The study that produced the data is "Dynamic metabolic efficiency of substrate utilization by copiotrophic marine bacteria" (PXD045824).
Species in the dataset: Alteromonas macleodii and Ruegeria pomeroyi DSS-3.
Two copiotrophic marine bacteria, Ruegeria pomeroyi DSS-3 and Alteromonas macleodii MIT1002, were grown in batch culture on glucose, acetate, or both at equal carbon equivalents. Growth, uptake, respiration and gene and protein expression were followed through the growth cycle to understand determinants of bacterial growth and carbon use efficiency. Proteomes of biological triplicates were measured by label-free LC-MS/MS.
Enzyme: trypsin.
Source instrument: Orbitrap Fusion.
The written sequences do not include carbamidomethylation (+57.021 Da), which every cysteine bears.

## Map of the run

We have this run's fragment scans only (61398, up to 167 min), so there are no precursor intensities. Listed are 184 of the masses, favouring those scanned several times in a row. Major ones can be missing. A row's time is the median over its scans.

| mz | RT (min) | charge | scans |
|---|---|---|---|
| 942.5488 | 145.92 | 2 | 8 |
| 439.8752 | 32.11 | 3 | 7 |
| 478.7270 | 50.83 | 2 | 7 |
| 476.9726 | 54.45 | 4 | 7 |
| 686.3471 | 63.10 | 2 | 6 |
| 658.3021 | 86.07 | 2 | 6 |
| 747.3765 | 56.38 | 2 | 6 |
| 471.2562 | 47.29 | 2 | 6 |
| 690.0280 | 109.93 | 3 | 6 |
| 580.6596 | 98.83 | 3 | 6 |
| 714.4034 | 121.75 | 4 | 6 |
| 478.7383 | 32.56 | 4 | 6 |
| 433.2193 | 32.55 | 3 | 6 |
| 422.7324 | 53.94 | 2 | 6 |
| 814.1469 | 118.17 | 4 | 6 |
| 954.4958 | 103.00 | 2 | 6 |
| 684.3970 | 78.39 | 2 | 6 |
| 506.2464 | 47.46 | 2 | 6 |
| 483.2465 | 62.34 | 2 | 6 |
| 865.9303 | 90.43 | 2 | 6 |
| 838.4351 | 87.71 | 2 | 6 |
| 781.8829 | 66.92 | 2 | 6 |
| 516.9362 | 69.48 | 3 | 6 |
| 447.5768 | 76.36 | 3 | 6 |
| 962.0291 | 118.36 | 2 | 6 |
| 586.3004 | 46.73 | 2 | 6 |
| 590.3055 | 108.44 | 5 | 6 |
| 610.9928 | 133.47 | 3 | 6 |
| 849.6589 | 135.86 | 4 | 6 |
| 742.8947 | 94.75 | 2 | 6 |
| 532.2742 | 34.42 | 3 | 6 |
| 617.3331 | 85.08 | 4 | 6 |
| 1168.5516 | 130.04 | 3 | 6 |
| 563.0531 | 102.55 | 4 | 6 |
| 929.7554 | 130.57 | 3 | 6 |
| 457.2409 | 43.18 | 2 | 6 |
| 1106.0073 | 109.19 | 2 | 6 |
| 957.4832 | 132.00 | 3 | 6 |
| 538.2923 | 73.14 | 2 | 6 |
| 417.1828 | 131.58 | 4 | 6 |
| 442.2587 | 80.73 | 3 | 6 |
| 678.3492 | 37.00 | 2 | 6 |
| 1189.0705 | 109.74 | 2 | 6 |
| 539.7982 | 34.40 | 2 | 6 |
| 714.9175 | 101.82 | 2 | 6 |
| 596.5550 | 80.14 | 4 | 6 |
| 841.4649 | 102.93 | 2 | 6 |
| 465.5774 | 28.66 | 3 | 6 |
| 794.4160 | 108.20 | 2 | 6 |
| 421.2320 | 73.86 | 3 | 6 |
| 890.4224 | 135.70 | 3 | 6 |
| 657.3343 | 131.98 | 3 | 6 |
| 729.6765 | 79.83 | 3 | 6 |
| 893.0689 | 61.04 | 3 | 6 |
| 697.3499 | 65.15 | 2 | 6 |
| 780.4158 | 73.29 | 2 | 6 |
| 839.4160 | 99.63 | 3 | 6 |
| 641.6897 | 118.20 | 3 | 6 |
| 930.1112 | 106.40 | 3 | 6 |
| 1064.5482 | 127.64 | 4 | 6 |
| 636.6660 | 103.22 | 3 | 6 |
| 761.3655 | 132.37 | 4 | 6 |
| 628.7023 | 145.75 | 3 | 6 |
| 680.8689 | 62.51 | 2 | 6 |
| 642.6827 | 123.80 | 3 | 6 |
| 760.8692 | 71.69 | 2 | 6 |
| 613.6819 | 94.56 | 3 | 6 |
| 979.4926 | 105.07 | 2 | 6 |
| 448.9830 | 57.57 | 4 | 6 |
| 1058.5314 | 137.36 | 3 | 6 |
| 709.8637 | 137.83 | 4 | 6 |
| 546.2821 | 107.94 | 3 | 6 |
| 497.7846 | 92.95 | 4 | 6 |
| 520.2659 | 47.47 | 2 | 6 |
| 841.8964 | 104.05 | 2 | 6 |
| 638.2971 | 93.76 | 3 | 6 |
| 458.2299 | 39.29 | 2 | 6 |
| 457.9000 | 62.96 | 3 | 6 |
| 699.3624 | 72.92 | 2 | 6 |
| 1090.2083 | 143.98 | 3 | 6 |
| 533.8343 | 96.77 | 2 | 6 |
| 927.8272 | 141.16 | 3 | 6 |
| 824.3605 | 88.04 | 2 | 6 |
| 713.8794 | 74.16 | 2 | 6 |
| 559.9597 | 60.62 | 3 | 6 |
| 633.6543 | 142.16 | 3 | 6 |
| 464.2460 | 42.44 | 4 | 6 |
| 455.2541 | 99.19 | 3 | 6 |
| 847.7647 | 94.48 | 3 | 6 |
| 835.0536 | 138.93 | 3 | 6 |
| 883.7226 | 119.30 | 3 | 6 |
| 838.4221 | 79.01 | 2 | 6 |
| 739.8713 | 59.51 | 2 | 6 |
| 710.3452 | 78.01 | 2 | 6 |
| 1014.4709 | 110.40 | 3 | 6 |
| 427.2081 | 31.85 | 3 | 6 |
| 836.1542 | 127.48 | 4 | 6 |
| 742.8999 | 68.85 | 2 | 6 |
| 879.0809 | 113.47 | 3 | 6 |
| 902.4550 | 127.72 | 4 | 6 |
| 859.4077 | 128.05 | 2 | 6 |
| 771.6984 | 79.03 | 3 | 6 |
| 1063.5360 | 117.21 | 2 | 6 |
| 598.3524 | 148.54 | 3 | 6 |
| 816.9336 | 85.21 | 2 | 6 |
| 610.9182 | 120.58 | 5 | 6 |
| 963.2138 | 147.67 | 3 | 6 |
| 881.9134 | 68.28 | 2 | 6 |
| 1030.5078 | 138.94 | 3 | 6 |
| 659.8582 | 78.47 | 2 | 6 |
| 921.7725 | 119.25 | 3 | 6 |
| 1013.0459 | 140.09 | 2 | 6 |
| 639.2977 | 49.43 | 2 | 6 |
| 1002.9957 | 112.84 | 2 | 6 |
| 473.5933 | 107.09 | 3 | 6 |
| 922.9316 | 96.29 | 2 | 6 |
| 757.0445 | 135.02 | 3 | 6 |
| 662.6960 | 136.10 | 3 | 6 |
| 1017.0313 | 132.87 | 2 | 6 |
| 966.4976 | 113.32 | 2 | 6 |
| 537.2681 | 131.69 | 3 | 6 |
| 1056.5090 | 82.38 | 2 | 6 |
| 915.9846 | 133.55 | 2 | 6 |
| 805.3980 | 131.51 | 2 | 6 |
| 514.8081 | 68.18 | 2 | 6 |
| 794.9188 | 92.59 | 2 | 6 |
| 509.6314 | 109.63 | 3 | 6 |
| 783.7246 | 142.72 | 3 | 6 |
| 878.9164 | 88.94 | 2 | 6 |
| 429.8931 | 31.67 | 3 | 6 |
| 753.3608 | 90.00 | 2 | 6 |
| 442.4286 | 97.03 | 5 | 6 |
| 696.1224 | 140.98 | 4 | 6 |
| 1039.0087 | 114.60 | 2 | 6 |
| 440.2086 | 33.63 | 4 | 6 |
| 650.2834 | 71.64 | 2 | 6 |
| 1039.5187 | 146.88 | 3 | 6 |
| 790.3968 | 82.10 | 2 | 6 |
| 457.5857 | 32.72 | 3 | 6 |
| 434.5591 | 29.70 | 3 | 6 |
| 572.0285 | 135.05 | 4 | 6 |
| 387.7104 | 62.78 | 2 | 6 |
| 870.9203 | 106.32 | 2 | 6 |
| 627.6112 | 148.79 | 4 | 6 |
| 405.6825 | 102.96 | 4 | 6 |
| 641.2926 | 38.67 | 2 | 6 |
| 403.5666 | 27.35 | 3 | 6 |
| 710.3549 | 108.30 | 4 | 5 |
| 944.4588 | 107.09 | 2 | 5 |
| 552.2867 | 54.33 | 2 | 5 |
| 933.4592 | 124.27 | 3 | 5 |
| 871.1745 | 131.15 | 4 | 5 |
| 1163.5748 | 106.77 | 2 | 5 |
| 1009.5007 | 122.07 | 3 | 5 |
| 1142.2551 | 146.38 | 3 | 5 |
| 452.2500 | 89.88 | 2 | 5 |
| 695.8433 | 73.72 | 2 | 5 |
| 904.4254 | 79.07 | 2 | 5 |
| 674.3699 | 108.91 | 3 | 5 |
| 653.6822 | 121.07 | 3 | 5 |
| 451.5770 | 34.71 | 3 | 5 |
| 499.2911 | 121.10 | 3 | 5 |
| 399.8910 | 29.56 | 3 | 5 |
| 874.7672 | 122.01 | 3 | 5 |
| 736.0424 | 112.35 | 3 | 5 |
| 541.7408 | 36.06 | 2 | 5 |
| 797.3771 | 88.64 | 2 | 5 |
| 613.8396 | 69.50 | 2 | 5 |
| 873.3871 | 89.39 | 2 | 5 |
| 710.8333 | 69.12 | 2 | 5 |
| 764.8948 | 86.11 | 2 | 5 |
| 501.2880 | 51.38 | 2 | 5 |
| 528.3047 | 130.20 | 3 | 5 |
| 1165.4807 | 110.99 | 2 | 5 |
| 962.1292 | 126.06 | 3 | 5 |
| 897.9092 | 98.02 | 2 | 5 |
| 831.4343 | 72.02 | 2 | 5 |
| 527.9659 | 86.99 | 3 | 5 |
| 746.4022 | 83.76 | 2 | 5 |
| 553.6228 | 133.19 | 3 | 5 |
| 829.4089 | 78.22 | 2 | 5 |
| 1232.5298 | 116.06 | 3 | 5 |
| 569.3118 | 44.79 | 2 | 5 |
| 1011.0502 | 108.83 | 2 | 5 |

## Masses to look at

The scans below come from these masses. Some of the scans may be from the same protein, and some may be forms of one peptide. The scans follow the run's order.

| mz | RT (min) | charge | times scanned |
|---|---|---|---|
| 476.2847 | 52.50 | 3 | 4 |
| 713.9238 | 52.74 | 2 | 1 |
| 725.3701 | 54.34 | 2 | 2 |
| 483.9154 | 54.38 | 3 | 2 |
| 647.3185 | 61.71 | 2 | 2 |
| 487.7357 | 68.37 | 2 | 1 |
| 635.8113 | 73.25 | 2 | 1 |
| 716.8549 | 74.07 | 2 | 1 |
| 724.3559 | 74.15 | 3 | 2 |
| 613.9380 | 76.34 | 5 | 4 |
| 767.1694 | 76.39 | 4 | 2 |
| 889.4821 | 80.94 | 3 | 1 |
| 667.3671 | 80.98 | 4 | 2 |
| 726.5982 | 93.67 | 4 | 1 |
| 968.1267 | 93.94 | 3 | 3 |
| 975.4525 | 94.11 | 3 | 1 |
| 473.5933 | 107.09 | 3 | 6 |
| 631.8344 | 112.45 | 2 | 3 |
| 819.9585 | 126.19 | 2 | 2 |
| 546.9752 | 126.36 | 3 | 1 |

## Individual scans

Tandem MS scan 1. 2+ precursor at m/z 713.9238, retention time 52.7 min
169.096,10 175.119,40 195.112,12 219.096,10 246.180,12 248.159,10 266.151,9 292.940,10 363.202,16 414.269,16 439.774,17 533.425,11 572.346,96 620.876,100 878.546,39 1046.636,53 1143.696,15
First choice: VSPPPAPAAPKPAVK
Probability: 0.90
From: NADH:ubiquinone oxidoreductase 41 kD complex I subunit (nuoE, Q5LPR9)
Ions assigned: 169.096 (b2-18) | 195.112 (int PP) | 246.180 (y2) | 266.151 (b3-18) | 363.202 (b4-18) | 414.269 (y4) | 439.774 (y9^2) | 572.346 (y12^2) | 620.876 (y13^2) | 878.546 (y9) | 1046.636 (y11) | 1143.696 (y12)

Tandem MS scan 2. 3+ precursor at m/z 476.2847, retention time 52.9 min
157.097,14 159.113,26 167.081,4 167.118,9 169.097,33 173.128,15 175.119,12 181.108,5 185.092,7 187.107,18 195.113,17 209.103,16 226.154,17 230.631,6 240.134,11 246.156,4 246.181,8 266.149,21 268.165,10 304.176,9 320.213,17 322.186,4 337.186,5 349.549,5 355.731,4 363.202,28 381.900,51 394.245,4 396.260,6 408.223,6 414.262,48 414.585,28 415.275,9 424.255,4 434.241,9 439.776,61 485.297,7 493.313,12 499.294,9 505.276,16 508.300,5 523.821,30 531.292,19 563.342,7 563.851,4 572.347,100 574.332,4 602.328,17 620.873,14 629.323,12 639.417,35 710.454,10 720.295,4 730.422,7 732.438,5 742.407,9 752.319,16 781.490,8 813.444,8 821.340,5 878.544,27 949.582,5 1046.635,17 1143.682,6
The same neutral mass as scan 1, in a different charge state and at about the same time. Recurring here: scan 1's y2, y9, y9^2, y11, y12, y12^2 and y13^2.
First choice: VSPPPAPAAPKPAVK
Probability: 0.99
From: NADH:ubiquinone oxidoreductase 41 kD complex I subunit (nuoE, Q5LPR9)
Ions assigned: 157.097 (int SP-28) | 159.113 (y3^2) | 167.081 (int SP-18) | 167.118 (int PP-28) | 169.097 (b2-18) | 185.092 (int SP) | 187.107 (b2) | 195.113 (int PP) | 226.154 (int PK) | 240.134 (int APA) | 246.181 (y2) | 266.149 (b3-18) | 268.165 (int PAV) | 320.213 (y6^2) | 337.186 (int PAPA) | 355.731 (y7^2) | 363.202 (b4-18) | 381.900 (y12^3) | 394.245 (int APKP) | 396.260 (y4-18) | 408.223 (int PAPAA) | 434.241 (int PPAPA) | 439.776 (y9^2) | 493.313 (int PKPAV) | 505.276 (int PPAPAA) | 523.821 (y11^2) | 531.292 (b6-18) | 572.347 (y12^2) | 620.873 (y13^2) | 639.417 (y6) | 710.454 (y7) | 781.490 (y8) | 878.544 (y9) | 949.582 (y10) | 1046.635 (y11) | 1143.682 (y12)

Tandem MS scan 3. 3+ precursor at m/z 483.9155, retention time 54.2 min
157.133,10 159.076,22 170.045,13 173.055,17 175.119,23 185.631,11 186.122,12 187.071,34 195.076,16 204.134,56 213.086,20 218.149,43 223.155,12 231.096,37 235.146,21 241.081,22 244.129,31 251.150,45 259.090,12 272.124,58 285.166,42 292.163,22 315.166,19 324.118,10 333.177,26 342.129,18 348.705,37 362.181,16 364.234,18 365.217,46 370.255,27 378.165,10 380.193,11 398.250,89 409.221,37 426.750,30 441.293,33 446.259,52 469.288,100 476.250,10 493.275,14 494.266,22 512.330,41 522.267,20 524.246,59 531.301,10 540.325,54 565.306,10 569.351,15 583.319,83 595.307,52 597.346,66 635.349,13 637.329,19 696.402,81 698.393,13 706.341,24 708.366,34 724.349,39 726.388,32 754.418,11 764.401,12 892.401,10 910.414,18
First choice: RQLAAGEETEFAK
Probability: 0.99
From: NADH:ubiquinone oxidoreductase 41 kD complex I subunit (nuoE, Q5LPR9)
Ions assigned: 218.149 (y2) | 235.146 (b4^2) | 285.166 (b2) | 365.217 (y3) | 370.255 (a3) | 378.165 (int TEF) | 398.250 (b3) | 441.293 (a4) | 469.288 (b4) | 476.250 (y4-18) | 512.330 (a5) | 540.325 (b5) | 569.351 (a6) | 595.307 (y5) | 597.346 (b6) | 698.393 (a7) | 706.341 (y6-18) | 724.349 (y6) | 726.388 (b7) | 892.401 (y8-18) | 910.414 (y8)

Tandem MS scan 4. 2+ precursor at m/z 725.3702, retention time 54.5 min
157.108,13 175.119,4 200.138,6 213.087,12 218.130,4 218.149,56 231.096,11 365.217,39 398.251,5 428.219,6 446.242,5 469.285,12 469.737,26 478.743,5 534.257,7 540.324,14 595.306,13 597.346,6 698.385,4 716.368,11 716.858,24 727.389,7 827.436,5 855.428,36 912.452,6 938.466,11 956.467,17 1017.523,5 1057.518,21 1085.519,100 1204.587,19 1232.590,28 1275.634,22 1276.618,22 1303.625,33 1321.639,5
Same neutral mass as scan 3, at another charge and at about the same time. The peaks in common include that scan's b3, b4, b5, b6, y2, y3 and y5.
First choice: RQLAAGEETEFAK
Probability: 0.99
From: NADH:ubiquinone oxidoreductase 41 kD complex I subunit (nuoE, Q5LPR9)
Ions assigned: 200.138 (y2-18) | 213.087 (int ET-18) | 218.149 (y2) | 231.096 (int ET) | 365.217 (y3) | 398.251 (b3) | 428.219 (b8^2) | 469.285 (b4) | 469.737 (b9-18^2) | 478.743 (b9^2) | 534.257 (b10-18^2) | 540.324 (b5) | 595.306 (y5) | 597.346 (b6) | 716.368 (p-18^2) | 716.858 (p-17^2) | 827.436 (a8) | 855.428 (b8) | 938.466 (b9-18) | 1057.518 (a10) | 1085.519 (b10) | 1204.587 (a11) | 1232.590 (b11) | 1275.634 (a12) | 1303.625 (b12)

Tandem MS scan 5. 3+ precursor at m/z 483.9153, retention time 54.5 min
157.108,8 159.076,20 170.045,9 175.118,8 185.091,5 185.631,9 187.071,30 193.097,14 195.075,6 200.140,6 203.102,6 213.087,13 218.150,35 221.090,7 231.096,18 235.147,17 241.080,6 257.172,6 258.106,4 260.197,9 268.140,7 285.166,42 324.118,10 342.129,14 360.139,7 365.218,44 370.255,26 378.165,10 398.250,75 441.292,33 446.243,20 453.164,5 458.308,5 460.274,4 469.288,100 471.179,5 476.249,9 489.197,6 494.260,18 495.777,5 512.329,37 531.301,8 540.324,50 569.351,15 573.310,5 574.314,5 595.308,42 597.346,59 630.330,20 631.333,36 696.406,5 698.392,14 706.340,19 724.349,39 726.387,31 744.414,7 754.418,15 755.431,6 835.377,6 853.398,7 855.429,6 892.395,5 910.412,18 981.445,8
The same precursor as scan 3 and at about the same time. Recurring here: scan 3's b5, b6, b7, y2, y3, y5, y6 and y8.
First choice: RQLAAGEETEFAK
Probability: 0.99
From: NADH:ubiquinone oxidoreductase 41 kD complex I subunit (nuoE, Q5LPR9)
Ions assigned: 159.076 (int GE-28) | 187.071 (int GE) | 200.140 (y2-18) | 203.102 (int ET-28) | 213.087 (int ET-18) | 218.150 (y2) | 231.096 (int ET) | 235.147 (b4^2) | 257.172 (a2) | 258.106 (int AGE) | 268.140 (b2-17) | 285.166 (b2) | 342.129 (int EET-18) | 360.139 (int EET) | 365.218 (y3) | 370.255 (a3) | 378.165 (int TEF) | 398.250 (b3) | 441.292 (a4) | 469.288 (b4) | 476.249 (y4-18) | 494.260 (y4) | 512.329 (a5) | 540.324 (b5) | 569.351 (a6) | 595.308 (y5) | 597.346 (b6) | 698.392 (a7) | 706.340 (y6-18) | 724.349 (y6) | 726.387 (b7) | 835.377 (y7-18) | 853.398 (y7) | 855.429 (b8) | 892.395 (y8-18) | 910.412 (y8) | 981.445 (y9)

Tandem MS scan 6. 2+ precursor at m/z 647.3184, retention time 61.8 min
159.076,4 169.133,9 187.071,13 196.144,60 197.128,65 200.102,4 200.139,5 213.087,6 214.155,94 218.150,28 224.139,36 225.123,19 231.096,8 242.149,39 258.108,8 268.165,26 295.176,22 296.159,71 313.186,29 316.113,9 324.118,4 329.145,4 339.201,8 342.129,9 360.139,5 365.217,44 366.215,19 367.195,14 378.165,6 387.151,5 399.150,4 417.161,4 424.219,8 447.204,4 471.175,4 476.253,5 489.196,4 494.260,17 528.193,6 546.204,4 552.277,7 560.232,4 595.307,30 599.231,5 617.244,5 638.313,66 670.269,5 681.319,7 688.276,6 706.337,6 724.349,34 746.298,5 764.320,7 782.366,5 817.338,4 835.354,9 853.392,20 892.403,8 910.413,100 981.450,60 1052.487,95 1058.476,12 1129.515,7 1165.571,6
Against scan 5, this peptide measures about 156.10 Da lighter. Shared peaks include that scan's y2, y3, y4, y5, y6, y7, y8 and y9. Moved by the same mass: scan 5's b3 to 242.149 (b2 here), b4 to 313.186 (b3 here).
First choice: QLAAGEETEFAK
Probability: 0.99
From: NADH:ubiquinone oxidoreductase 41 kD complex I subunit (nuoE, Q5LPR9)
Ions assigned: 159.076 (int GE-28) | 187.071 (int GE) | 200.102 (int AAG) | 200.139 (y2-18) | 213.087 (int ET-18) | 214.155 (a2) | 218.150 (y2) | 224.139 (b2-18) | 225.123 (b2-17) | 231.096 (int ET) | 242.149 (b2) | 258.108 (int AGE) | 295.176 (b3-18) | 296.159 (b3-17) | 313.186 (b3) | 316.113 (int GEE) | 329.145 (int AAGE) | 342.129 (int EET-18) | 360.139 (int EET) | 365.217 (y3) | 366.215 (b4-18) | 367.195 (b4-17) | 378.165 (int TEF) | 387.151 (int AGEE) | 417.161 (int GEET) | 424.219 (b5-17) | 476.253 (y4-18) | 494.260 (y4) | 552.277 (b6-18) | 595.307 (y5) | 638.313 (p-18^2) | 681.319 (b7-18) | 706.337 (y6-18) | 724.349 (y6) | 782.366 (b8-18) | 853.392 (y7) | 892.403 (y8-18) | 910.413 (y8) | 981.450 (y9) | 1052.487 (y10) | 1058.476 (b10-18) | 1129.515 (b11-18) | 1165.571 (y11)

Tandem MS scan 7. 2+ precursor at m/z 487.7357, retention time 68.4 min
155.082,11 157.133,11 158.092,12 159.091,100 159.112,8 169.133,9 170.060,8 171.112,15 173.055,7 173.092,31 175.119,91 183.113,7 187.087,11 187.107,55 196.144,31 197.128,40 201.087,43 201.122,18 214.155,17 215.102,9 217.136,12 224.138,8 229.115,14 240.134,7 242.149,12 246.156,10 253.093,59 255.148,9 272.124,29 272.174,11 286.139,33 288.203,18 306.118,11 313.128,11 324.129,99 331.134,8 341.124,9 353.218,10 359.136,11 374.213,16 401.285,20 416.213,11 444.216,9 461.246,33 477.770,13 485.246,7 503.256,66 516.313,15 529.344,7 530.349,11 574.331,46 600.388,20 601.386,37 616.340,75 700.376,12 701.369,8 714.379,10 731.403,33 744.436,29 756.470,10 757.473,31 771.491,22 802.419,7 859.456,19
First choice: DGWIEQAR
Probability: 0.99
From: NADH:ubiquinone oxidoreductase 41 kD complex I subunit (nuoE, Q5LPR9)
Ions assigned: 158.092 (y1-17) | 159.091 (Imm-W) | 173.055 (b2) | 175.119 (y1) | 246.156 (y2) | 341.124 (b3-18) | 359.136 (b3) | 374.213 (y3) | 485.246 (y4-18) | 503.256 (y4) | 616.340 (y5) | 802.419 (y6)

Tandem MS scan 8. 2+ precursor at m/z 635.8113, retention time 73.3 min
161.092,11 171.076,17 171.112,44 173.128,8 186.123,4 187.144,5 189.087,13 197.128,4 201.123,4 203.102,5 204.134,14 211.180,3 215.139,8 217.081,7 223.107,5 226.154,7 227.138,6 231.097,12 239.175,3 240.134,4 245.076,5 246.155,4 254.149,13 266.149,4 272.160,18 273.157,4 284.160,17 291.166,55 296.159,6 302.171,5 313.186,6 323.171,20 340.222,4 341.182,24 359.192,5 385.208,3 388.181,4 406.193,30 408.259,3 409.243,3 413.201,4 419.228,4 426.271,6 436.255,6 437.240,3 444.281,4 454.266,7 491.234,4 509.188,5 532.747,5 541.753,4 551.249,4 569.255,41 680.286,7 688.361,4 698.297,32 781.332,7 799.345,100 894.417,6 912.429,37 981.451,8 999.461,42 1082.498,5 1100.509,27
First choice: GLTSLTEYDSGK
Probability: 0.99
From: NADH:ubiquinone oxidoreductase 41 kD complex I subunit (nuoE, Q5LPR9)
Ions assigned: 161.092 (int TS-28) | 171.076 (int TS-18) | 171.112 (b2) | 173.128 (int SL-28) | 186.123 (y2-18) | 187.144 (int LT-28) | 189.087 (int TS) | 197.128 (int LT-18) | 201.123 (int SL) | 203.102 (int TE-28) | 204.134 (y2) | 215.139 (int LT) | 231.097 (int TE) | 254.149 (b3-18) | 272.160 (b3) | 273.157 (y3-18) | 284.160 (int LTS-18) | 291.166 (y3) | 302.171 (int LTS) | 341.182 (b4-18) | 359.192 (b4) | 388.181 (y4-18) | 406.193 (y4) | 454.266 (b5-18) | 491.234 (y9-18^2) | 509.188 (int TEYD) | 541.753 (y10-18^2) | 551.249 (y5-18) | 569.255 (y5) | 680.286 (y6-18) | 698.297 (y6) | 781.332 (y7-18) | 799.345 (y7) | 894.417 (y8-18) | 912.429 (y8) | 981.451 (y9-18) | 999.461 (y9) | 1082.498 (y10-18) | 1100.509 (y10)

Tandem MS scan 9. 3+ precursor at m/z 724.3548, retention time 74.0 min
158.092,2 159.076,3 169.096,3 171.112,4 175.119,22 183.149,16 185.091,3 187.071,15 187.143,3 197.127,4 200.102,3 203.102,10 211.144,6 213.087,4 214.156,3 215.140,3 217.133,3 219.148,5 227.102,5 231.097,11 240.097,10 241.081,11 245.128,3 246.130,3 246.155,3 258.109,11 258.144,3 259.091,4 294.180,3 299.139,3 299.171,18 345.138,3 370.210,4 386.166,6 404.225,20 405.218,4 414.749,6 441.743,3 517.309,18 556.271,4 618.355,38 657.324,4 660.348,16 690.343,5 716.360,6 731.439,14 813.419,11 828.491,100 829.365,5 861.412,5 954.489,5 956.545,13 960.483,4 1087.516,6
First choice: VAQADATGDAGEEQPLTLSAAR
Probability: 0.99
From: NADH:ubiquinone oxidoreductase 41 kD complex I subunit (nuoE, Q5LPR9)
Ions assigned: 158.092 (y1-17) | 159.076 (int TG) | 171.112 (b2) | 175.119 (y1) | 183.149 (int PL-28) | 187.071 (int AD) | 187.143 (int LT-28) | 197.127 (int LT-18) | 200.102 (int AQ) | 211.144 (int PL) | 215.140 (int LT) | 231.097 (int EE-28) | 240.097 (int EQ-18) | 241.081 (int EE-18) | 246.155 (y2) | 258.109 (int EQ) | 259.091 (int EE) | 299.171 (b3) | 345.138 (int DATG) | 370.210 (b4) | 386.166 (int AQAD) | 404.225 (y4) | 414.749 (y8^2) | 517.309 (y5) | 556.271 (b6) | 618.355 (y6) | 657.324 (b7) | 731.439 (y7) | 828.491 (y8) | 829.365 (b9) | 956.545 (y9)

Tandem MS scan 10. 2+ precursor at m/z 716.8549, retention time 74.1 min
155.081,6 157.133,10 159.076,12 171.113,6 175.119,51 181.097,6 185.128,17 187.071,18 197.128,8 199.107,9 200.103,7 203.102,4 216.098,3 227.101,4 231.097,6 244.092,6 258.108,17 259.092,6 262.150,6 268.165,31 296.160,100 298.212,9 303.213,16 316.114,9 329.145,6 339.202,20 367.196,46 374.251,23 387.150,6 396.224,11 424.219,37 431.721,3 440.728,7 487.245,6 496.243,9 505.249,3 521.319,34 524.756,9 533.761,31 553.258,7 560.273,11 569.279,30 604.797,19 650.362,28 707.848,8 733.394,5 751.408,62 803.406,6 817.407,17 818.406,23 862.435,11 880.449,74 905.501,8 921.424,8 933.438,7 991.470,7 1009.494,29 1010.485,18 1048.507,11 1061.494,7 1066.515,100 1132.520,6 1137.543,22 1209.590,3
First choice: [Gln->pyro-Glu]-QLAAGEETEFAKR
Probability: 0.99
From: NADH:ubiquinone oxidoreductase 41 kD complex I subunit (nuoE, Q5LPR9)
Ions assigned: 157.133 (int LA-28) | 159.076 (int GE-28) | 175.119 (y1) | 185.128 (int LA) | 187.071 (int GE) | 197.128 (a2) | 200.103 (int AAG) | 203.102 (int ET-28) | 231.097 (int ET) | 258.108 (int AGE) | 259.092 (int EE) | 268.165 (a3) | 296.160 (b3) | 303.213 (y2) | 316.114 (int GEE) | 329.145 (int AAGE) | 339.202 (a4) | 367.196 (b4) | 374.251 (y3) | 387.150 (int AGEE) | 396.224 (a5) | 424.219 (b5) | 431.721 (y7-18^2) | 440.728 (y7^2) | 496.243 (y8-18^2) | 505.249 (y8^2) | 521.319 (y4) | 524.756 (y9-18^2) | 533.761 (y9^2) | 553.258 (b6) | 560.273 (y10-18^2) | 569.279 (y10^2) | 604.797 (y11^2) | 650.362 (y5) | 707.848 (p-18^2) | 733.394 (y6-18) | 751.408 (y6) | 862.435 (y7-18) | 880.449 (y7) | 1009.494 (y8) | 1048.507 (y9-18) | 1066.515 (y9) | 1137.543 (y10)

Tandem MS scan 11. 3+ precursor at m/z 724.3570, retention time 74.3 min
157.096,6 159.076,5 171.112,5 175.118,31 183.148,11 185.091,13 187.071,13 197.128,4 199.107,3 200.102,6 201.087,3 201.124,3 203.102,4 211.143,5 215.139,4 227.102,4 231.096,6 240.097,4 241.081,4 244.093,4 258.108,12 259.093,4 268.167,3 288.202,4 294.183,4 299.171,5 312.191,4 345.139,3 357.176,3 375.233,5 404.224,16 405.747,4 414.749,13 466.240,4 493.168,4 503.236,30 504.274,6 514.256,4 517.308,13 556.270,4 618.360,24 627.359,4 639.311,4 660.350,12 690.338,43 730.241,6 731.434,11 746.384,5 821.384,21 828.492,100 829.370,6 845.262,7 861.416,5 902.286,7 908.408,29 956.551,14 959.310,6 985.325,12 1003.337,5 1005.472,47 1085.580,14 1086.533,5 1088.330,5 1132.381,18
The same precursor as scan 9 and at about the same time. Shared peaks include scan 9's y1, y4, y5, y6, y7, y8, y8^2 and y9.
First choice: VAQADATGDAGEEQPLTLSAAR
Probability: 0.99
From: NADH:ubiquinone oxidoreductase 41 kD complex I subunit (nuoE, Q5LPR9)
Ions assigned: 171.112 (b2) | 175.118 (y1) | 244.093 (int GDA) | 258.108 (int ADA) | 294.183 (int PLT-18) | 299.171 (b3) | 312.191 (int PLT) | 345.139 (int DATG) | 404.224 (y4) | 405.747 (y8-18^2) | 414.749 (y8^2) | 517.308 (y5) | 556.270 (b6) | 618.360 (y6) | 639.311 (b7-18) | 731.434 (y7) | 828.492 (y8) | 829.370 (b9) | 956.551 (y9)

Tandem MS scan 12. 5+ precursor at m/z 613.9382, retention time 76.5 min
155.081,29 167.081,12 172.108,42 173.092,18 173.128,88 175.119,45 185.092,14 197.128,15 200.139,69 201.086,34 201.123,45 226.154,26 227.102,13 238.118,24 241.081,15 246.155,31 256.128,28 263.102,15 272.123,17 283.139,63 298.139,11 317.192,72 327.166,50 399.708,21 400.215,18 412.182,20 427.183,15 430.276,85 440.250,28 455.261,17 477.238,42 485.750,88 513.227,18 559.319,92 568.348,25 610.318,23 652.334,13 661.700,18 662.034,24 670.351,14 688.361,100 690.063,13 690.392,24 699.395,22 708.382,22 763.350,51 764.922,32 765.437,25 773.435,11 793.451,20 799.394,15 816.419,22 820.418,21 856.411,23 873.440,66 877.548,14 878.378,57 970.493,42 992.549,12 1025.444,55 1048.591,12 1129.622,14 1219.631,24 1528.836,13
First choice: AEAKPAPKPEAEPVLKPSAALPGQEELAAR
Probability: 0.99
From: NADH:ubiquinone oxidoreductase 41 kD complex I subunit (nuoE, Q5LPR9)
Ions assigned: 155.081 (int PG) | 167.081 (int PS-18) | 173.092 (a2) | 175.119 (y1) | 185.092 (int PS) | 197.128 (int PV) | 200.139 (int AK) | 201.086 (b2) | 226.154 (int KP) | 227.102 (int PE) | 238.118 (int PSA-18) | 246.155 (y2) | 256.128 (int PSA) | 272.123 (b3) | 283.139 (int PGQ) | 298.139 (int PEA) | 317.192 (y3) | 327.166 (int PSAA) | 399.708 (y7-18^2) | 400.215 (b4) | 412.182 (int PGQE) | 427.183 (int PEAE) | 430.276 (y4) | 440.250 (int PSAAL) | 477.238 (y9-17^2) | 485.750 (y9^2) | 559.319 (y5) | 610.318 (b12^2) | 661.700 (b20^3) | 662.034 (b20^3 13C) | 670.351 (y6-18) | 688.361 (y6) | 699.395 (b21^3) | 708.382 (b14^2) | 764.922 (b15^2) | 793.451 (b8) | 799.394 (y7-17) | 816.419 (y7) | 856.411 (y8-17) | 873.440 (y8) | 970.493 (y9) | 1048.591 (b21^2) | 1219.631 (b12) | 1528.836 (b15)

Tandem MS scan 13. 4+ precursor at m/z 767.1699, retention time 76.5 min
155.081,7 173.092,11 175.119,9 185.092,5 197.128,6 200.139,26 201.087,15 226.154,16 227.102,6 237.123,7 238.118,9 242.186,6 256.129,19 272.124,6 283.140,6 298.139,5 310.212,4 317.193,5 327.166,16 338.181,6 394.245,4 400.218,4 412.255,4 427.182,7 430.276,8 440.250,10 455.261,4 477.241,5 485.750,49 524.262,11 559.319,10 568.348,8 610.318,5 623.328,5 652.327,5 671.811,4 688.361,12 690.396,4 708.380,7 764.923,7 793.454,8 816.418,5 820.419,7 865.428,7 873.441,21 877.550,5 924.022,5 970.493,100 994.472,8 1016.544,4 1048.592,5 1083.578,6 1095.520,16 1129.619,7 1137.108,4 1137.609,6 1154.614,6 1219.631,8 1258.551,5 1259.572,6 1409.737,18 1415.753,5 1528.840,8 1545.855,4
The same neutral mass as scan 12, at another charge and at about the same time. Shared peaks include that scan's y3, y4, y5, y6, y7, y8, y9 and y9^2.
First choice: AEAKPAPKPEAEPVLKPSAALPGQEELAAR
Probability: 0.99
From: NADH:ubiquinone oxidoreductase 41 kD complex I subunit (nuoE, Q5LPR9)
Ions assigned: 155.081 (int PG) | 173.092 (a2) | 175.119 (y1) | 185.092 (int PS) | 197.128 (int PV) | 200.139 (int AK) | 201.087 (b2) | 226.154 (int KP) | 227.102 (int PE) | 238.118 (int PSA-18) | 242.186 (int LK) | 256.129 (int PSA) | 272.124 (b3) | 283.140 (int PGQ) | 298.139 (int PEA) | 310.212 (int PVL) | 317.193 (y3) | 327.166 (int PSAA) | 394.245 (int KPAP) | 400.218 (b4) | 427.182 (int PEAE) | 430.276 (y4) | 440.250 (int PSAAL) | 477.241 (y9-17^2) | 485.750 (y9^2) | 559.319 (y5) | 610.318 (b12^2) | 652.327 (int PKPEAE) | 688.361 (y6) | 708.380 (b14^2) | 764.923 (b15^2) | 793.454 (b8) | 816.418 (y7) | 873.441 (y8) | 924.022 (y18^2) | 970.493 (y9) | 1048.592 (b21^2) | 1083.578 (y10) | 1137.108 (y22^2) | 1137.609 (y22^2 13C) | 1154.614 (y11) | 1219.631 (b12) | 1409.737 (y14) | 1415.753 (b14) | 1528.840 (b15)
Looks chimeric with: ATTYTENQVWYR [z=2] - 338.181 (y2) | 524.262 (y3) | 623.328 (y4) | 865.428 (y6) | 994.472 (y7) | 1095.520 (y8)

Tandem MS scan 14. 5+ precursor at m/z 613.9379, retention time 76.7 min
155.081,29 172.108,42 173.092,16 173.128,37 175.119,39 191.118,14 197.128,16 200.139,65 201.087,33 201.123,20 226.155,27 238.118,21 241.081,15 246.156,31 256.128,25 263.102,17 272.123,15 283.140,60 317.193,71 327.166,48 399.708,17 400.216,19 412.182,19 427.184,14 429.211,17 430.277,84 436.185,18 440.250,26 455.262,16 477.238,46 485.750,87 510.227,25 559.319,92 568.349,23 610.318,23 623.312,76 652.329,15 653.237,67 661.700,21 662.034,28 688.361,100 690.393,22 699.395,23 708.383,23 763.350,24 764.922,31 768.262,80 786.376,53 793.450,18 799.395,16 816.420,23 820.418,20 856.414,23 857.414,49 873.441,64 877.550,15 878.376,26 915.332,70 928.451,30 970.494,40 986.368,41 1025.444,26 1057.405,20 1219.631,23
The same precursor as scan 12 and at about the same time. Recurring here: that scan's y3, y4, y5, y6, y7, y8, y9 and y9^2.
First choice: AEAKPAPKPEAEPVLKPSAALPGQEELAAR
Probability: 0.99
From: NADH:ubiquinone oxidoreductase 41 kD complex I subunit (nuoE, Q5LPR9)
Ions assigned: 155.081 (int PG) | 173.092 (a2) | 175.119 (y1) | 197.128 (int PV) | 200.139 (int AK) | 201.087 (b2) | 226.155 (int KP) | 238.118 (int PSA-18) | 246.156 (y2) | 256.128 (int PSA) | 272.123 (b3) | 283.140 (int PGQ) | 317.193 (y3) | 327.166 (int PSAA) | 399.708 (y7-18^2) | 400.216 (b4) | 412.182 (int PGQE) | 427.184 (int PEAE) | 430.277 (y4) | 440.250 (int PSAAL) | 477.238 (y9-17^2) | 485.750 (y9^2) | 559.319 (y5) | 610.318 (b12^2) | 652.329 (int PKPEAE) | 661.700 (b20^3) | 662.034 (b20^3 13C) | 688.361 (y6) | 699.395 (b21^3) | 708.383 (b14^2) | 764.922 (b15^2) | 793.450 (b8) | 799.395 (y7-17) | 816.420 (y7) | 856.414 (y8-17) | 873.441 (y8) | 970.494 (y9) | 1219.631 (b12)
Looks chimeric with: AHATEIYAAFDGCCEK [z=3] - 436.185 (y3) | 510.227 (b5) | 623.312 (b6) | 653.237 (y5) | 768.262 (y6) | 786.376 (b7) | 857.414 (b8) | 915.332 (y7) | 928.451 (b9) | 986.368 (y8) | 1057.405 (y9)

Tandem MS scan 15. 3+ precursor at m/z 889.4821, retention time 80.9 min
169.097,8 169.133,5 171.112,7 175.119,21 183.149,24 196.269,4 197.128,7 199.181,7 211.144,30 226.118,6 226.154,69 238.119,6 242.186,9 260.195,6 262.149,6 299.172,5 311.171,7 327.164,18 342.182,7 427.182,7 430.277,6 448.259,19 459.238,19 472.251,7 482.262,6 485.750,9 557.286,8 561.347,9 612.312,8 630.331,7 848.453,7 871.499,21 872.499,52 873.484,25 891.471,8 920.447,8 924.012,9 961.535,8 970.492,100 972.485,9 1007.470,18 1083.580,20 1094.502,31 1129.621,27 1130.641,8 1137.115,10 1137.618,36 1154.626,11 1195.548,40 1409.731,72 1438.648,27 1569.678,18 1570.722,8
Relative to scan 13, the neutral mass is about 399.23 Da lighter. Shared peaks include scan 13's y4, y9, y9^2, y10, y11, y14, y18^2 and y22^2. Shifted by that mass: scan 13's b15 to 1129.621 (b11 here).
First choice: PAPKPEAEPVLKPSAALPGQEELAAR
Probability: 0.90
From: NADH:ubiquinone oxidoreductase 41 kD complex I subunit (nuoE, Q5LPR9)
Ions assigned: 169.097 (b2) | 175.119 (y1) | 327.164 (int PSAA) | 427.182 (int PEAE) | 430.277 (y4) | 459.238 (b9^2) | 485.750 (y9^2) | 924.012 (y18^2) | 970.492 (y9) | 1083.580 (y10) | 1129.621 (b11) | 1137.115 (y22^2) | 1154.626 (y11) | 1409.731 (y14)

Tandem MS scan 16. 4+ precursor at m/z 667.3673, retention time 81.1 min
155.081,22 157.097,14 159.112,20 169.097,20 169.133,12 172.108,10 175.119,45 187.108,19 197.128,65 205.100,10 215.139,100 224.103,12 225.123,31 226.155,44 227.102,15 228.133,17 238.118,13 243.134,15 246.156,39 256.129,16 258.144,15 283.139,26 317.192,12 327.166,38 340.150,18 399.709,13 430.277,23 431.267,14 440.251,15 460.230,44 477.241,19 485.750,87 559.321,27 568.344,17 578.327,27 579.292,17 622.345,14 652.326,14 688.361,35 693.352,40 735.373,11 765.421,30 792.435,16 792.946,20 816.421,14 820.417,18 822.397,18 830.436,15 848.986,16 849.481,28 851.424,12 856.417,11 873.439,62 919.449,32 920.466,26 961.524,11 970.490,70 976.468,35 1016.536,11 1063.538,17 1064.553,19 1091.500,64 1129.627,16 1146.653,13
Same neutral mass as scan 15, at another charge and at about the same time. The peaks in common include scan 15's b2, b11, y1, y4, y9 and y9^2.
First choice: PAPKPEAEPVLKPSAALPGQEELAAR
Probability: 0.99
From: NADH:ubiquinone oxidoreductase 41 kD complex I subunit (nuoE, Q5LPR9)
Ions assigned: 169.097 (b2) | 175.119 (y1) | 238.118 (int PSA-18) | 246.156 (y2) | 256.129 (int PSA) | 283.139 (int PGQ) | 317.192 (y3) | 327.166 (int PSAA) | 399.709 (y7-18^2) | 430.277 (y4) | 440.251 (int PSAAL) | 477.241 (y9-17^2) | 485.750 (y9^2) | 559.321 (y5) | 652.326 (int PKPEAE) | 688.361 (y6) | 792.435 (b16^2) | 816.421 (y7) | 820.417 (b8) | 848.986 (b17^2) | 849.481 (b17^2 13C) | 856.417 (y8-17) | 873.439 (y8) | 970.490 (y9) | 1016.536 (b10) | 1129.627 (b11)

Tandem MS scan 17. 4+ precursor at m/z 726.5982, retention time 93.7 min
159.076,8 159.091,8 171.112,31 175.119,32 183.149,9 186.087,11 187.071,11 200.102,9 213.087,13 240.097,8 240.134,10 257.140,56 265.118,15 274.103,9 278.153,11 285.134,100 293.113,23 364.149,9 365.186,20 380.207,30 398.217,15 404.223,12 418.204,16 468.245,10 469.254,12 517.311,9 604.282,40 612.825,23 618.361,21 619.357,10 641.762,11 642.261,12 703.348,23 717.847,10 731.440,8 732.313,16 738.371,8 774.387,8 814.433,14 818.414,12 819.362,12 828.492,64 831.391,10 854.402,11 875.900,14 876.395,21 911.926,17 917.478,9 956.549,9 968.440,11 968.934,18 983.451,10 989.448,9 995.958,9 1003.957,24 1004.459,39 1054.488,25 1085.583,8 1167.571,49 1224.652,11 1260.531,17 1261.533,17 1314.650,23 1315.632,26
First choice: YEAPAAEVAQADATGDAGEEQPLTLSAAR at M+1
Probability: 0.90
From: NADH:ubiquinone oxidoreductase 41 kD complex I subunit (nuoE, Q5LPR9)
Ions assigned: 175.119 (y1) | 240.134 (int APA) | 265.118 (a2) | 274.103 (int TGD) | 293.113 (b2) | 364.149 (b3) | 404.223 (y4) | 468.245 (int EQPL) | 517.311 (y5) | 618.361 (y6) | 731.440 (y7) | 732.313 (b7) | 828.492 (y8) | 831.391 (b8) | 956.549 (y9) | 1085.583 (y10)

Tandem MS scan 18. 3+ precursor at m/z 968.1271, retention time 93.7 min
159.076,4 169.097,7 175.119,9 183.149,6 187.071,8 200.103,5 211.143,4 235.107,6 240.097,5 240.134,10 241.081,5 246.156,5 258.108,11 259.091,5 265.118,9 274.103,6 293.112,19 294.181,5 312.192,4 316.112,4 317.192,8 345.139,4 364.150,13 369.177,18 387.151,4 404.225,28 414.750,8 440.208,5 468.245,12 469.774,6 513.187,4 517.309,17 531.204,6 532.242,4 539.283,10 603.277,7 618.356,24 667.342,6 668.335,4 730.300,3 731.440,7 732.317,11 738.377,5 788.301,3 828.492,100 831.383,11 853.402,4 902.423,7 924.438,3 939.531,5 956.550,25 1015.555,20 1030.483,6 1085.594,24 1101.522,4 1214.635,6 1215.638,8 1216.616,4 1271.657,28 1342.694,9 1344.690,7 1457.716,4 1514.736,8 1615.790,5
Against scan 11, this peptide measures about 731.31 Da heavier. Shared peaks include that scan's y1, y4, y5, y6, y7, y8, y8^2 and y9. Shifted by that mass: that scan's b2 to 902.423 (b9 here), b3 to 1030.483 (b10 here).
First choice: YEAPAAEVAQADATGDAGEEQPLTLSAAR
Probability: 0.99
From: NADH:ubiquinone oxidoreductase 41 kD complex I subunit (nuoE, Q5LPR9)
Ions assigned: 159.076 (int TG) | 169.097 (int AP) | 175.119 (y1) | 183.149 (int PL-28) | 187.071 (int AD) | 200.103 (int AQ) | 211.143 (int PL) | 240.097 (int EQ-18) | 240.134 (int APA) | 241.081 (int EE-18) | 246.156 (y2) | 258.108 (int EQ) | 259.091 (int EE) | 265.118 (a2) | 274.103 (int TGD) | 293.112 (b2) | 294.181 (int PLT-18) | 312.192 (int PLT) | 316.112 (int GEE) | 317.192 (y3) | 345.139 (int DATG) | 364.150 (b3) | 369.177 (int EAPA) | 387.151 (int EEQ) | 404.225 (y4) | 414.750 (y8^2) | 468.245 (int EQPL) | 469.774 (y9-18^2) | 517.309 (y5) | 532.242 (b5) | 539.283 (int PAAEVA) | 603.277 (b6) | 618.356 (y6) | 731.440 (y7) | 732.317 (b7) | 828.492 (y8) | 831.383 (b8) | 902.423 (b9) | 939.531 (y9-17) | 956.550 (y9) | 1030.483 (b10) | 1085.594 (y10) | 1101.522 (b11) | 1214.635 (y11) | 1215.638 (y11 13C) | 1271.657 (y12) | 1342.694 (y13) | 1457.716 (y14) | 1514.736 (y15) | 1615.790 (y16)

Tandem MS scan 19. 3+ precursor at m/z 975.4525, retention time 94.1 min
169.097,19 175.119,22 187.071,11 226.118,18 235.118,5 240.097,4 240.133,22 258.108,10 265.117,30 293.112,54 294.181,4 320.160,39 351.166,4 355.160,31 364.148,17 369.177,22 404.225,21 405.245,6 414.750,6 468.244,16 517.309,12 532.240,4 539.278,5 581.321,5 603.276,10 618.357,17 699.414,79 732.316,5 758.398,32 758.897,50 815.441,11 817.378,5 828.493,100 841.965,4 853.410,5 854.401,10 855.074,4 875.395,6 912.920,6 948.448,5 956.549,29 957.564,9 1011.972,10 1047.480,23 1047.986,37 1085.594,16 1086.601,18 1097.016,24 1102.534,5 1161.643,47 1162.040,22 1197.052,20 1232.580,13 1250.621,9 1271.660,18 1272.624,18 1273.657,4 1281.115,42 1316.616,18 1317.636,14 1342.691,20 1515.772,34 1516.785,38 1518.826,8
Relative to scan 18, this peptide measures about 21.98 Da heavier. Recurring here: that scan's y5, y6, y8, y8^2, y9, y10, y12 and y13.
First choice: YEAPAAEVAQADATGDAGEEQPLTLSAAR with a sodium ion in place of a proton (+21.982 Da); the site is not settled
Probability: 0.90
From: NADH:ubiquinone oxidoreductase 41 kD complex I subunit (nuoE, Q5LPR9)
Ions assigned: 169.097 (int AP) | 175.119 (y1) | 187.071 (int DA) | 226.118 (int QP) | 240.097 (int EQ-18) | 240.133 (int APA) | 258.108 (int EQ) | 265.117 (a2) | 293.112 (b2) | 355.160 (int EQP) | 364.148 (b3) | 369.177 (int EAPA) | 404.225 (y4) | 414.750 (y8^2) | 468.244 (int EQPL) | 517.309 (y5) | 532.240 (b5) | 539.278 (int PAAEVA) | 603.276 (b6) | 618.357 (y6) | 732.316 (b7) | 828.493 (y8) | 854.401 (y26^3) | 956.549 (y9) | 1011.972 (y20^2) | 1047.480 (y21^2) | 1047.986 (y21^2 13C) | 1085.594 (y10) | 1086.601 (y10 13C) | 1097.016 (y22^2) | 1197.052 (y24^2) | 1232.580 (y25^2) | 1271.660 (y12) | 1281.115 (y26^2) | 1316.616 (y27^2) | 1342.691 (y13)

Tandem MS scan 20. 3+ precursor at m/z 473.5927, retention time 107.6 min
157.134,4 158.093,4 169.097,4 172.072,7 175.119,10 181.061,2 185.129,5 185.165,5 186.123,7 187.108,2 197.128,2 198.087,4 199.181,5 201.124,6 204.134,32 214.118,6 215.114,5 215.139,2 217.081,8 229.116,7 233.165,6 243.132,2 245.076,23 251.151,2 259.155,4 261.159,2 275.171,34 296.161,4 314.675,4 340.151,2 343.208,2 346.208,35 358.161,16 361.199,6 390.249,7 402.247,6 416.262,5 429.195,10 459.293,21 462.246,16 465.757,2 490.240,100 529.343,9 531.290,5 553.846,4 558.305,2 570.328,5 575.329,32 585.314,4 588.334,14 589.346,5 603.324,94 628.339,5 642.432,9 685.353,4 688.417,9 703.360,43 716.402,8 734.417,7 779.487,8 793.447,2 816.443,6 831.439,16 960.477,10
First choice: RFGELLDELAAGK
Probability: 0.99
From: NADH:ubiquinone oxidoreductase 41 kD complex I subunit (nuoE, Q5LPR9)
Ions assigned: 157.134 (int LA-28) | 185.129 (int LA) | 186.123 (y2-18) | 187.108 (y2-17) | 201.124 (int LD-28) | 204.134 (y2) | 215.139 (int EL-28) | 217.081 (int DE-28) | 229.116 (int LD) | 243.132 (int EL) | 245.076 (int DE) | 275.171 (y3) | 340.151 (int LDE-18) | 346.208 (y4) | 358.161 (int LDE) | 361.199 (b3) | 429.195 (int DELA) | 459.293 (y5) | 462.246 (a4) | 490.240 (b4) | 558.305 (y11^2) | 570.328 (y6-18) | 575.329 (a5) | 585.314 (b5-18) | 588.334 (y6) | 603.324 (b5) | 685.353 (y7-18) | 688.417 (a6) | 703.360 (y7) | 716.402 (b6) | 816.443 (y8) | 831.439 (b7) | 960.477 (b8)
Looks chimeric with: GGGAAAAALHLIALGR [z=3] - 172.072 (b3) | 175.119 (y1) | 416.262 (y4) | 529.343 (y5) | 642.432 (y6) | 779.487 (y7)

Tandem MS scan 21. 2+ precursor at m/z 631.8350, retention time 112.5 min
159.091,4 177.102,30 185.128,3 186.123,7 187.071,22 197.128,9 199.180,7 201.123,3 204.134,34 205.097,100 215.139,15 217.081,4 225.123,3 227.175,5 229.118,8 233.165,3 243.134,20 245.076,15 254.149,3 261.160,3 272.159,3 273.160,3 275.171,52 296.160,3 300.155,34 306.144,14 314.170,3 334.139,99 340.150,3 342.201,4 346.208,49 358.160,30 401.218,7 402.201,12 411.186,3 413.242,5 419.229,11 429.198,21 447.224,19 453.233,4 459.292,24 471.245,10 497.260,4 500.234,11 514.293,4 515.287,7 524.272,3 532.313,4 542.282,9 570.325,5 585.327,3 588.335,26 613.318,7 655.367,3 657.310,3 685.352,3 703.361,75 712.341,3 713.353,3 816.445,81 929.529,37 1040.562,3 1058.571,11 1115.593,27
Relative to scan 20, this peptide measures about 156.10 Da lighter. Shared peaks include scan 20's y2, y3, y4, y5, y6, y7 and y8. Moved by the same mass: that scan's b3 to 205.097 (b2 here), b4 to 334.139 (b3 here), b5 to 447.224 (b4 here).
First choice: FGELLDELAAGK
Probability: 0.99
From: NADH:ubiquinone oxidoreductase 41 kD complex I subunit (nuoE, Q5LPR9)
Ions assigned: 177.102 (a2) | 185.128 (int LA) | 186.123 (y2-18) | 187.071 (int GE) | 199.180 (int LL-28) | 201.123 (int LD-28) | 204.134 (y2) | 205.097 (b2) | 215.139 (int EL-28) | 217.081 (int DE-28) | 225.123 (int EL-18) | 227.175 (int LL) | 229.118 (int LD) | 243.134 (int EL) | 245.076 (int DE) | 275.171 (y3) | 296.160 (int ELA-18) | 300.155 (int GEL) | 306.144 (a3) | 314.170 (int ELA) | 334.139 (b3) | 340.150 (int LDE-18) | 342.201 (int LLD) | 346.208 (y4) | 358.160 (int LDE) | 413.242 (int GELL) | 419.229 (a4) | 429.198 (int DELA) | 447.224 (b4) | 459.292 (y5) | 471.245 (int ELLD) | 570.325 (y6-18) | 588.335 (y6) | 685.352 (y7-18) | 703.361 (y7) | 816.445 (y8) | 929.529 (y9) | 1040.562 (y10-18) | 1058.571 (y10) | 1115.593 (y11)

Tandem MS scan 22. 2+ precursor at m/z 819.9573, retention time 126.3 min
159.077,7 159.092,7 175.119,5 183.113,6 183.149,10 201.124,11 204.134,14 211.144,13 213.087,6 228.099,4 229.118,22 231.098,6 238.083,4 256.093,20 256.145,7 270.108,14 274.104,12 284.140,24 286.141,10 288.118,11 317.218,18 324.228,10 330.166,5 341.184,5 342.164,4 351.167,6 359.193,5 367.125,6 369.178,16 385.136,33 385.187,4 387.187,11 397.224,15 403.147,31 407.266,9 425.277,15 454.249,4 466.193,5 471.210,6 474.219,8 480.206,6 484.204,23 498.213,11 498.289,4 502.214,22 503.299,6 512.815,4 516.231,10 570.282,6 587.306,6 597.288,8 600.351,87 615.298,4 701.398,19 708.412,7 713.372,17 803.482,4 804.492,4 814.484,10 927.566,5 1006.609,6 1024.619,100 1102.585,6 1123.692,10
First choice: IDGTEVPLLTPWIGK
Probability: 0.99
From: NADH:ubiquinone oxidoreductase 41 kD complex I subunit (nuoE, Q5LPR9)
Ions assigned: 159.077 (int GT) | 159.092 (Imm-W) | 183.149 (int PL-28) | 201.124 (a2) | 204.134 (y2) | 211.144 (int PL) | 213.087 (int TE-18) | 229.118 (b2) | 231.098 (int TE) | 256.093 (int DGT-18) | 256.145 (int PW-28) | 270.108 (int GTE-18) | 274.104 (int DGT) | 284.140 (int PW) | 286.141 (b3) | 288.118 (int GTE) | 317.218 (y3) | 324.228 (int PLL) | 330.166 (int TEV) | 359.193 (a4) | 369.178 (b4-18) | 385.187 (int TPW) | 387.187 (b4) | 397.224 (int PWI) | 403.147 (int DGTE) | 425.277 (int PLLT) | 454.249 (int PWIG) | 503.299 (y4) | 512.815 (y9^2) | 516.231 (b5) | 587.306 (a6) | 597.288 (b6-18) | 600.351 (y5) | 615.298 (b6) | 701.398 (y6) | 708.412 (int PLLTPW) | 814.484 (y7) | 927.566 (y8) | 1006.609 (y9-18) | 1024.619 (y9) | 1123.692 (y10)

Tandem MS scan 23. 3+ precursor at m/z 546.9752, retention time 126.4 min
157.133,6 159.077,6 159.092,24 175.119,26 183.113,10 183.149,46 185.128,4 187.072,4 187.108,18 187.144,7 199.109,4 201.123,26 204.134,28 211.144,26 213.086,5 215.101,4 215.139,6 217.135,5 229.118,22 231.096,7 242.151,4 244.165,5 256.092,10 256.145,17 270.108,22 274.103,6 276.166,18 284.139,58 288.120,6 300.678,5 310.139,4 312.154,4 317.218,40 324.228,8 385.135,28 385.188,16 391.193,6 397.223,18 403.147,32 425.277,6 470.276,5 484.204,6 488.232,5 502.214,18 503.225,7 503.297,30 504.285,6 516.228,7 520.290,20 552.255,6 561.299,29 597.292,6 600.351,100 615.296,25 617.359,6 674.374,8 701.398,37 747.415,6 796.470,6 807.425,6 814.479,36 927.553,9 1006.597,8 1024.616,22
The same neutral mass as scan 22, at another charge and at about the same time. Shared peaks include scan 22's y2, y3, y4, y5, y6, y7, y8 and y9.
First choice: IDGTEVPLLTPWIGK
Probability: 0.99
From: NADH:ubiquinone oxidoreductase 41 kD complex I subunit (nuoE, Q5LPR9)
Ions assigned: 159.077 (int GT) | 159.092 (Imm-W) | 183.149 (int PL-28) | 187.108 (y2-17) | 187.144 (int LT-28) | 199.109 (int TP) | 201.123 (a2) | 204.134 (y2) | 211.144 (int PL) | 213.086 (int TE-18) | 215.139 (int LT) | 229.118 (b2) | 231.096 (int TE) | 256.092 (int DGT-18) | 256.145 (int PW-28) | 270.108 (int GTE-18) | 274.103 (int DGT) | 284.139 (int PW) | 288.120 (int GTE) | 300.678 (y5^2) | 317.218 (y3) | 324.228 (int PLL) | 385.188 (int TPW) | 397.223 (int PWI) | 403.147 (int DGTE) | 425.277 (int PLLT) | 488.232 (a5) | 503.297 (y4) | 516.228 (b5) | 597.292 (b6-18) | 600.351 (y5) | 615.296 (b6) | 701.398 (y6) | 796.470 (y7-18) | 807.425 (b8-18) | 814.479 (y7) | 927.553 (y8) | 1006.597 (y9-18) | 1024.616 (y9)

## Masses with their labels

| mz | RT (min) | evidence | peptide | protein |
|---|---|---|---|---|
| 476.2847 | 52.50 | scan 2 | VSPPPAPAAPKPAVK | nuoE |
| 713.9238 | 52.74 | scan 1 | VSPPPAPAAPKPAVK | nuoE |
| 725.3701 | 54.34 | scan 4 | RQLAAGEETEFAK | nuoE |
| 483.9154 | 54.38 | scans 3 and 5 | RQLAAGEETEFAK | nuoE |
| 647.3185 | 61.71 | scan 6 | QLAAGEETEFAK | nuoE |
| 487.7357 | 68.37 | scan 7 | DGWIEQAR | nuoE |
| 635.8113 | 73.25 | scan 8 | GLTSLTEYDSGK | nuoE |
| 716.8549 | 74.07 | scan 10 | [Gln->pyro-Glu]-QLAAGEETEFAKR | nuoE |
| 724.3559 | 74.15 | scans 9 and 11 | VAQADATGDAGEEQPLTLSAAR | nuoE |
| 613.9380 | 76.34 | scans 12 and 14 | AEAKPAPKPEAEPVLKPSAALPGQEELAAR | nuoE |
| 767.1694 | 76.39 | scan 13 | AEAKPAPKPEAEPVLKPSAALPGQEELAAR | nuoE |
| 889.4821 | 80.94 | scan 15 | PAPKPEAEPVLKPSAALPGQEELAAR | nuoE |
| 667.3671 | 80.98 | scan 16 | PAPKPEAEPVLKPSAALPGQEELAAR | nuoE |
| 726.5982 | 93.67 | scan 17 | YEAPAAEVAQADATGDAGEEQPLTLSAAR at M+1 | nuoE |
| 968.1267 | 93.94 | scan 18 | YEAPAAEVAQADATGDAGEEQPLTLSAAR | nuoE |
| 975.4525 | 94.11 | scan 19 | YEAPAAEVAQADATGDAGEEQPLTLSAAR, carrying a sodium ion in place of a proton (+21.982 Da) at an undetermined site | nuoE |
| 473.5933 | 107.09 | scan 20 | RFGELLDELAAGK | nuoE |
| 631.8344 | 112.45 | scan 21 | FGELLDELAAGK | nuoE |
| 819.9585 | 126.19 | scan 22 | IDGTEVPLLTPWIGK | nuoE |
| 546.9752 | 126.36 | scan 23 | IDGTEVPLLTPWIGK | nuoE |

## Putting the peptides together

- Scans 1, 2, 3, 4, 5, 6, 7, 8, 9, 10, 11, 12, 13, 14, 15, 16, 17, 18, 19, 20, 21, 22 and 23: 13 peptides of NADH:ubiquinone oxidoreductase 41 kD complex I subunit (nuoE, Q5LPR9). These scans cover residues 161-173, 191-202, 222-236, 247-261, 266-295, 301-329 and 385-405 of its 414 residues.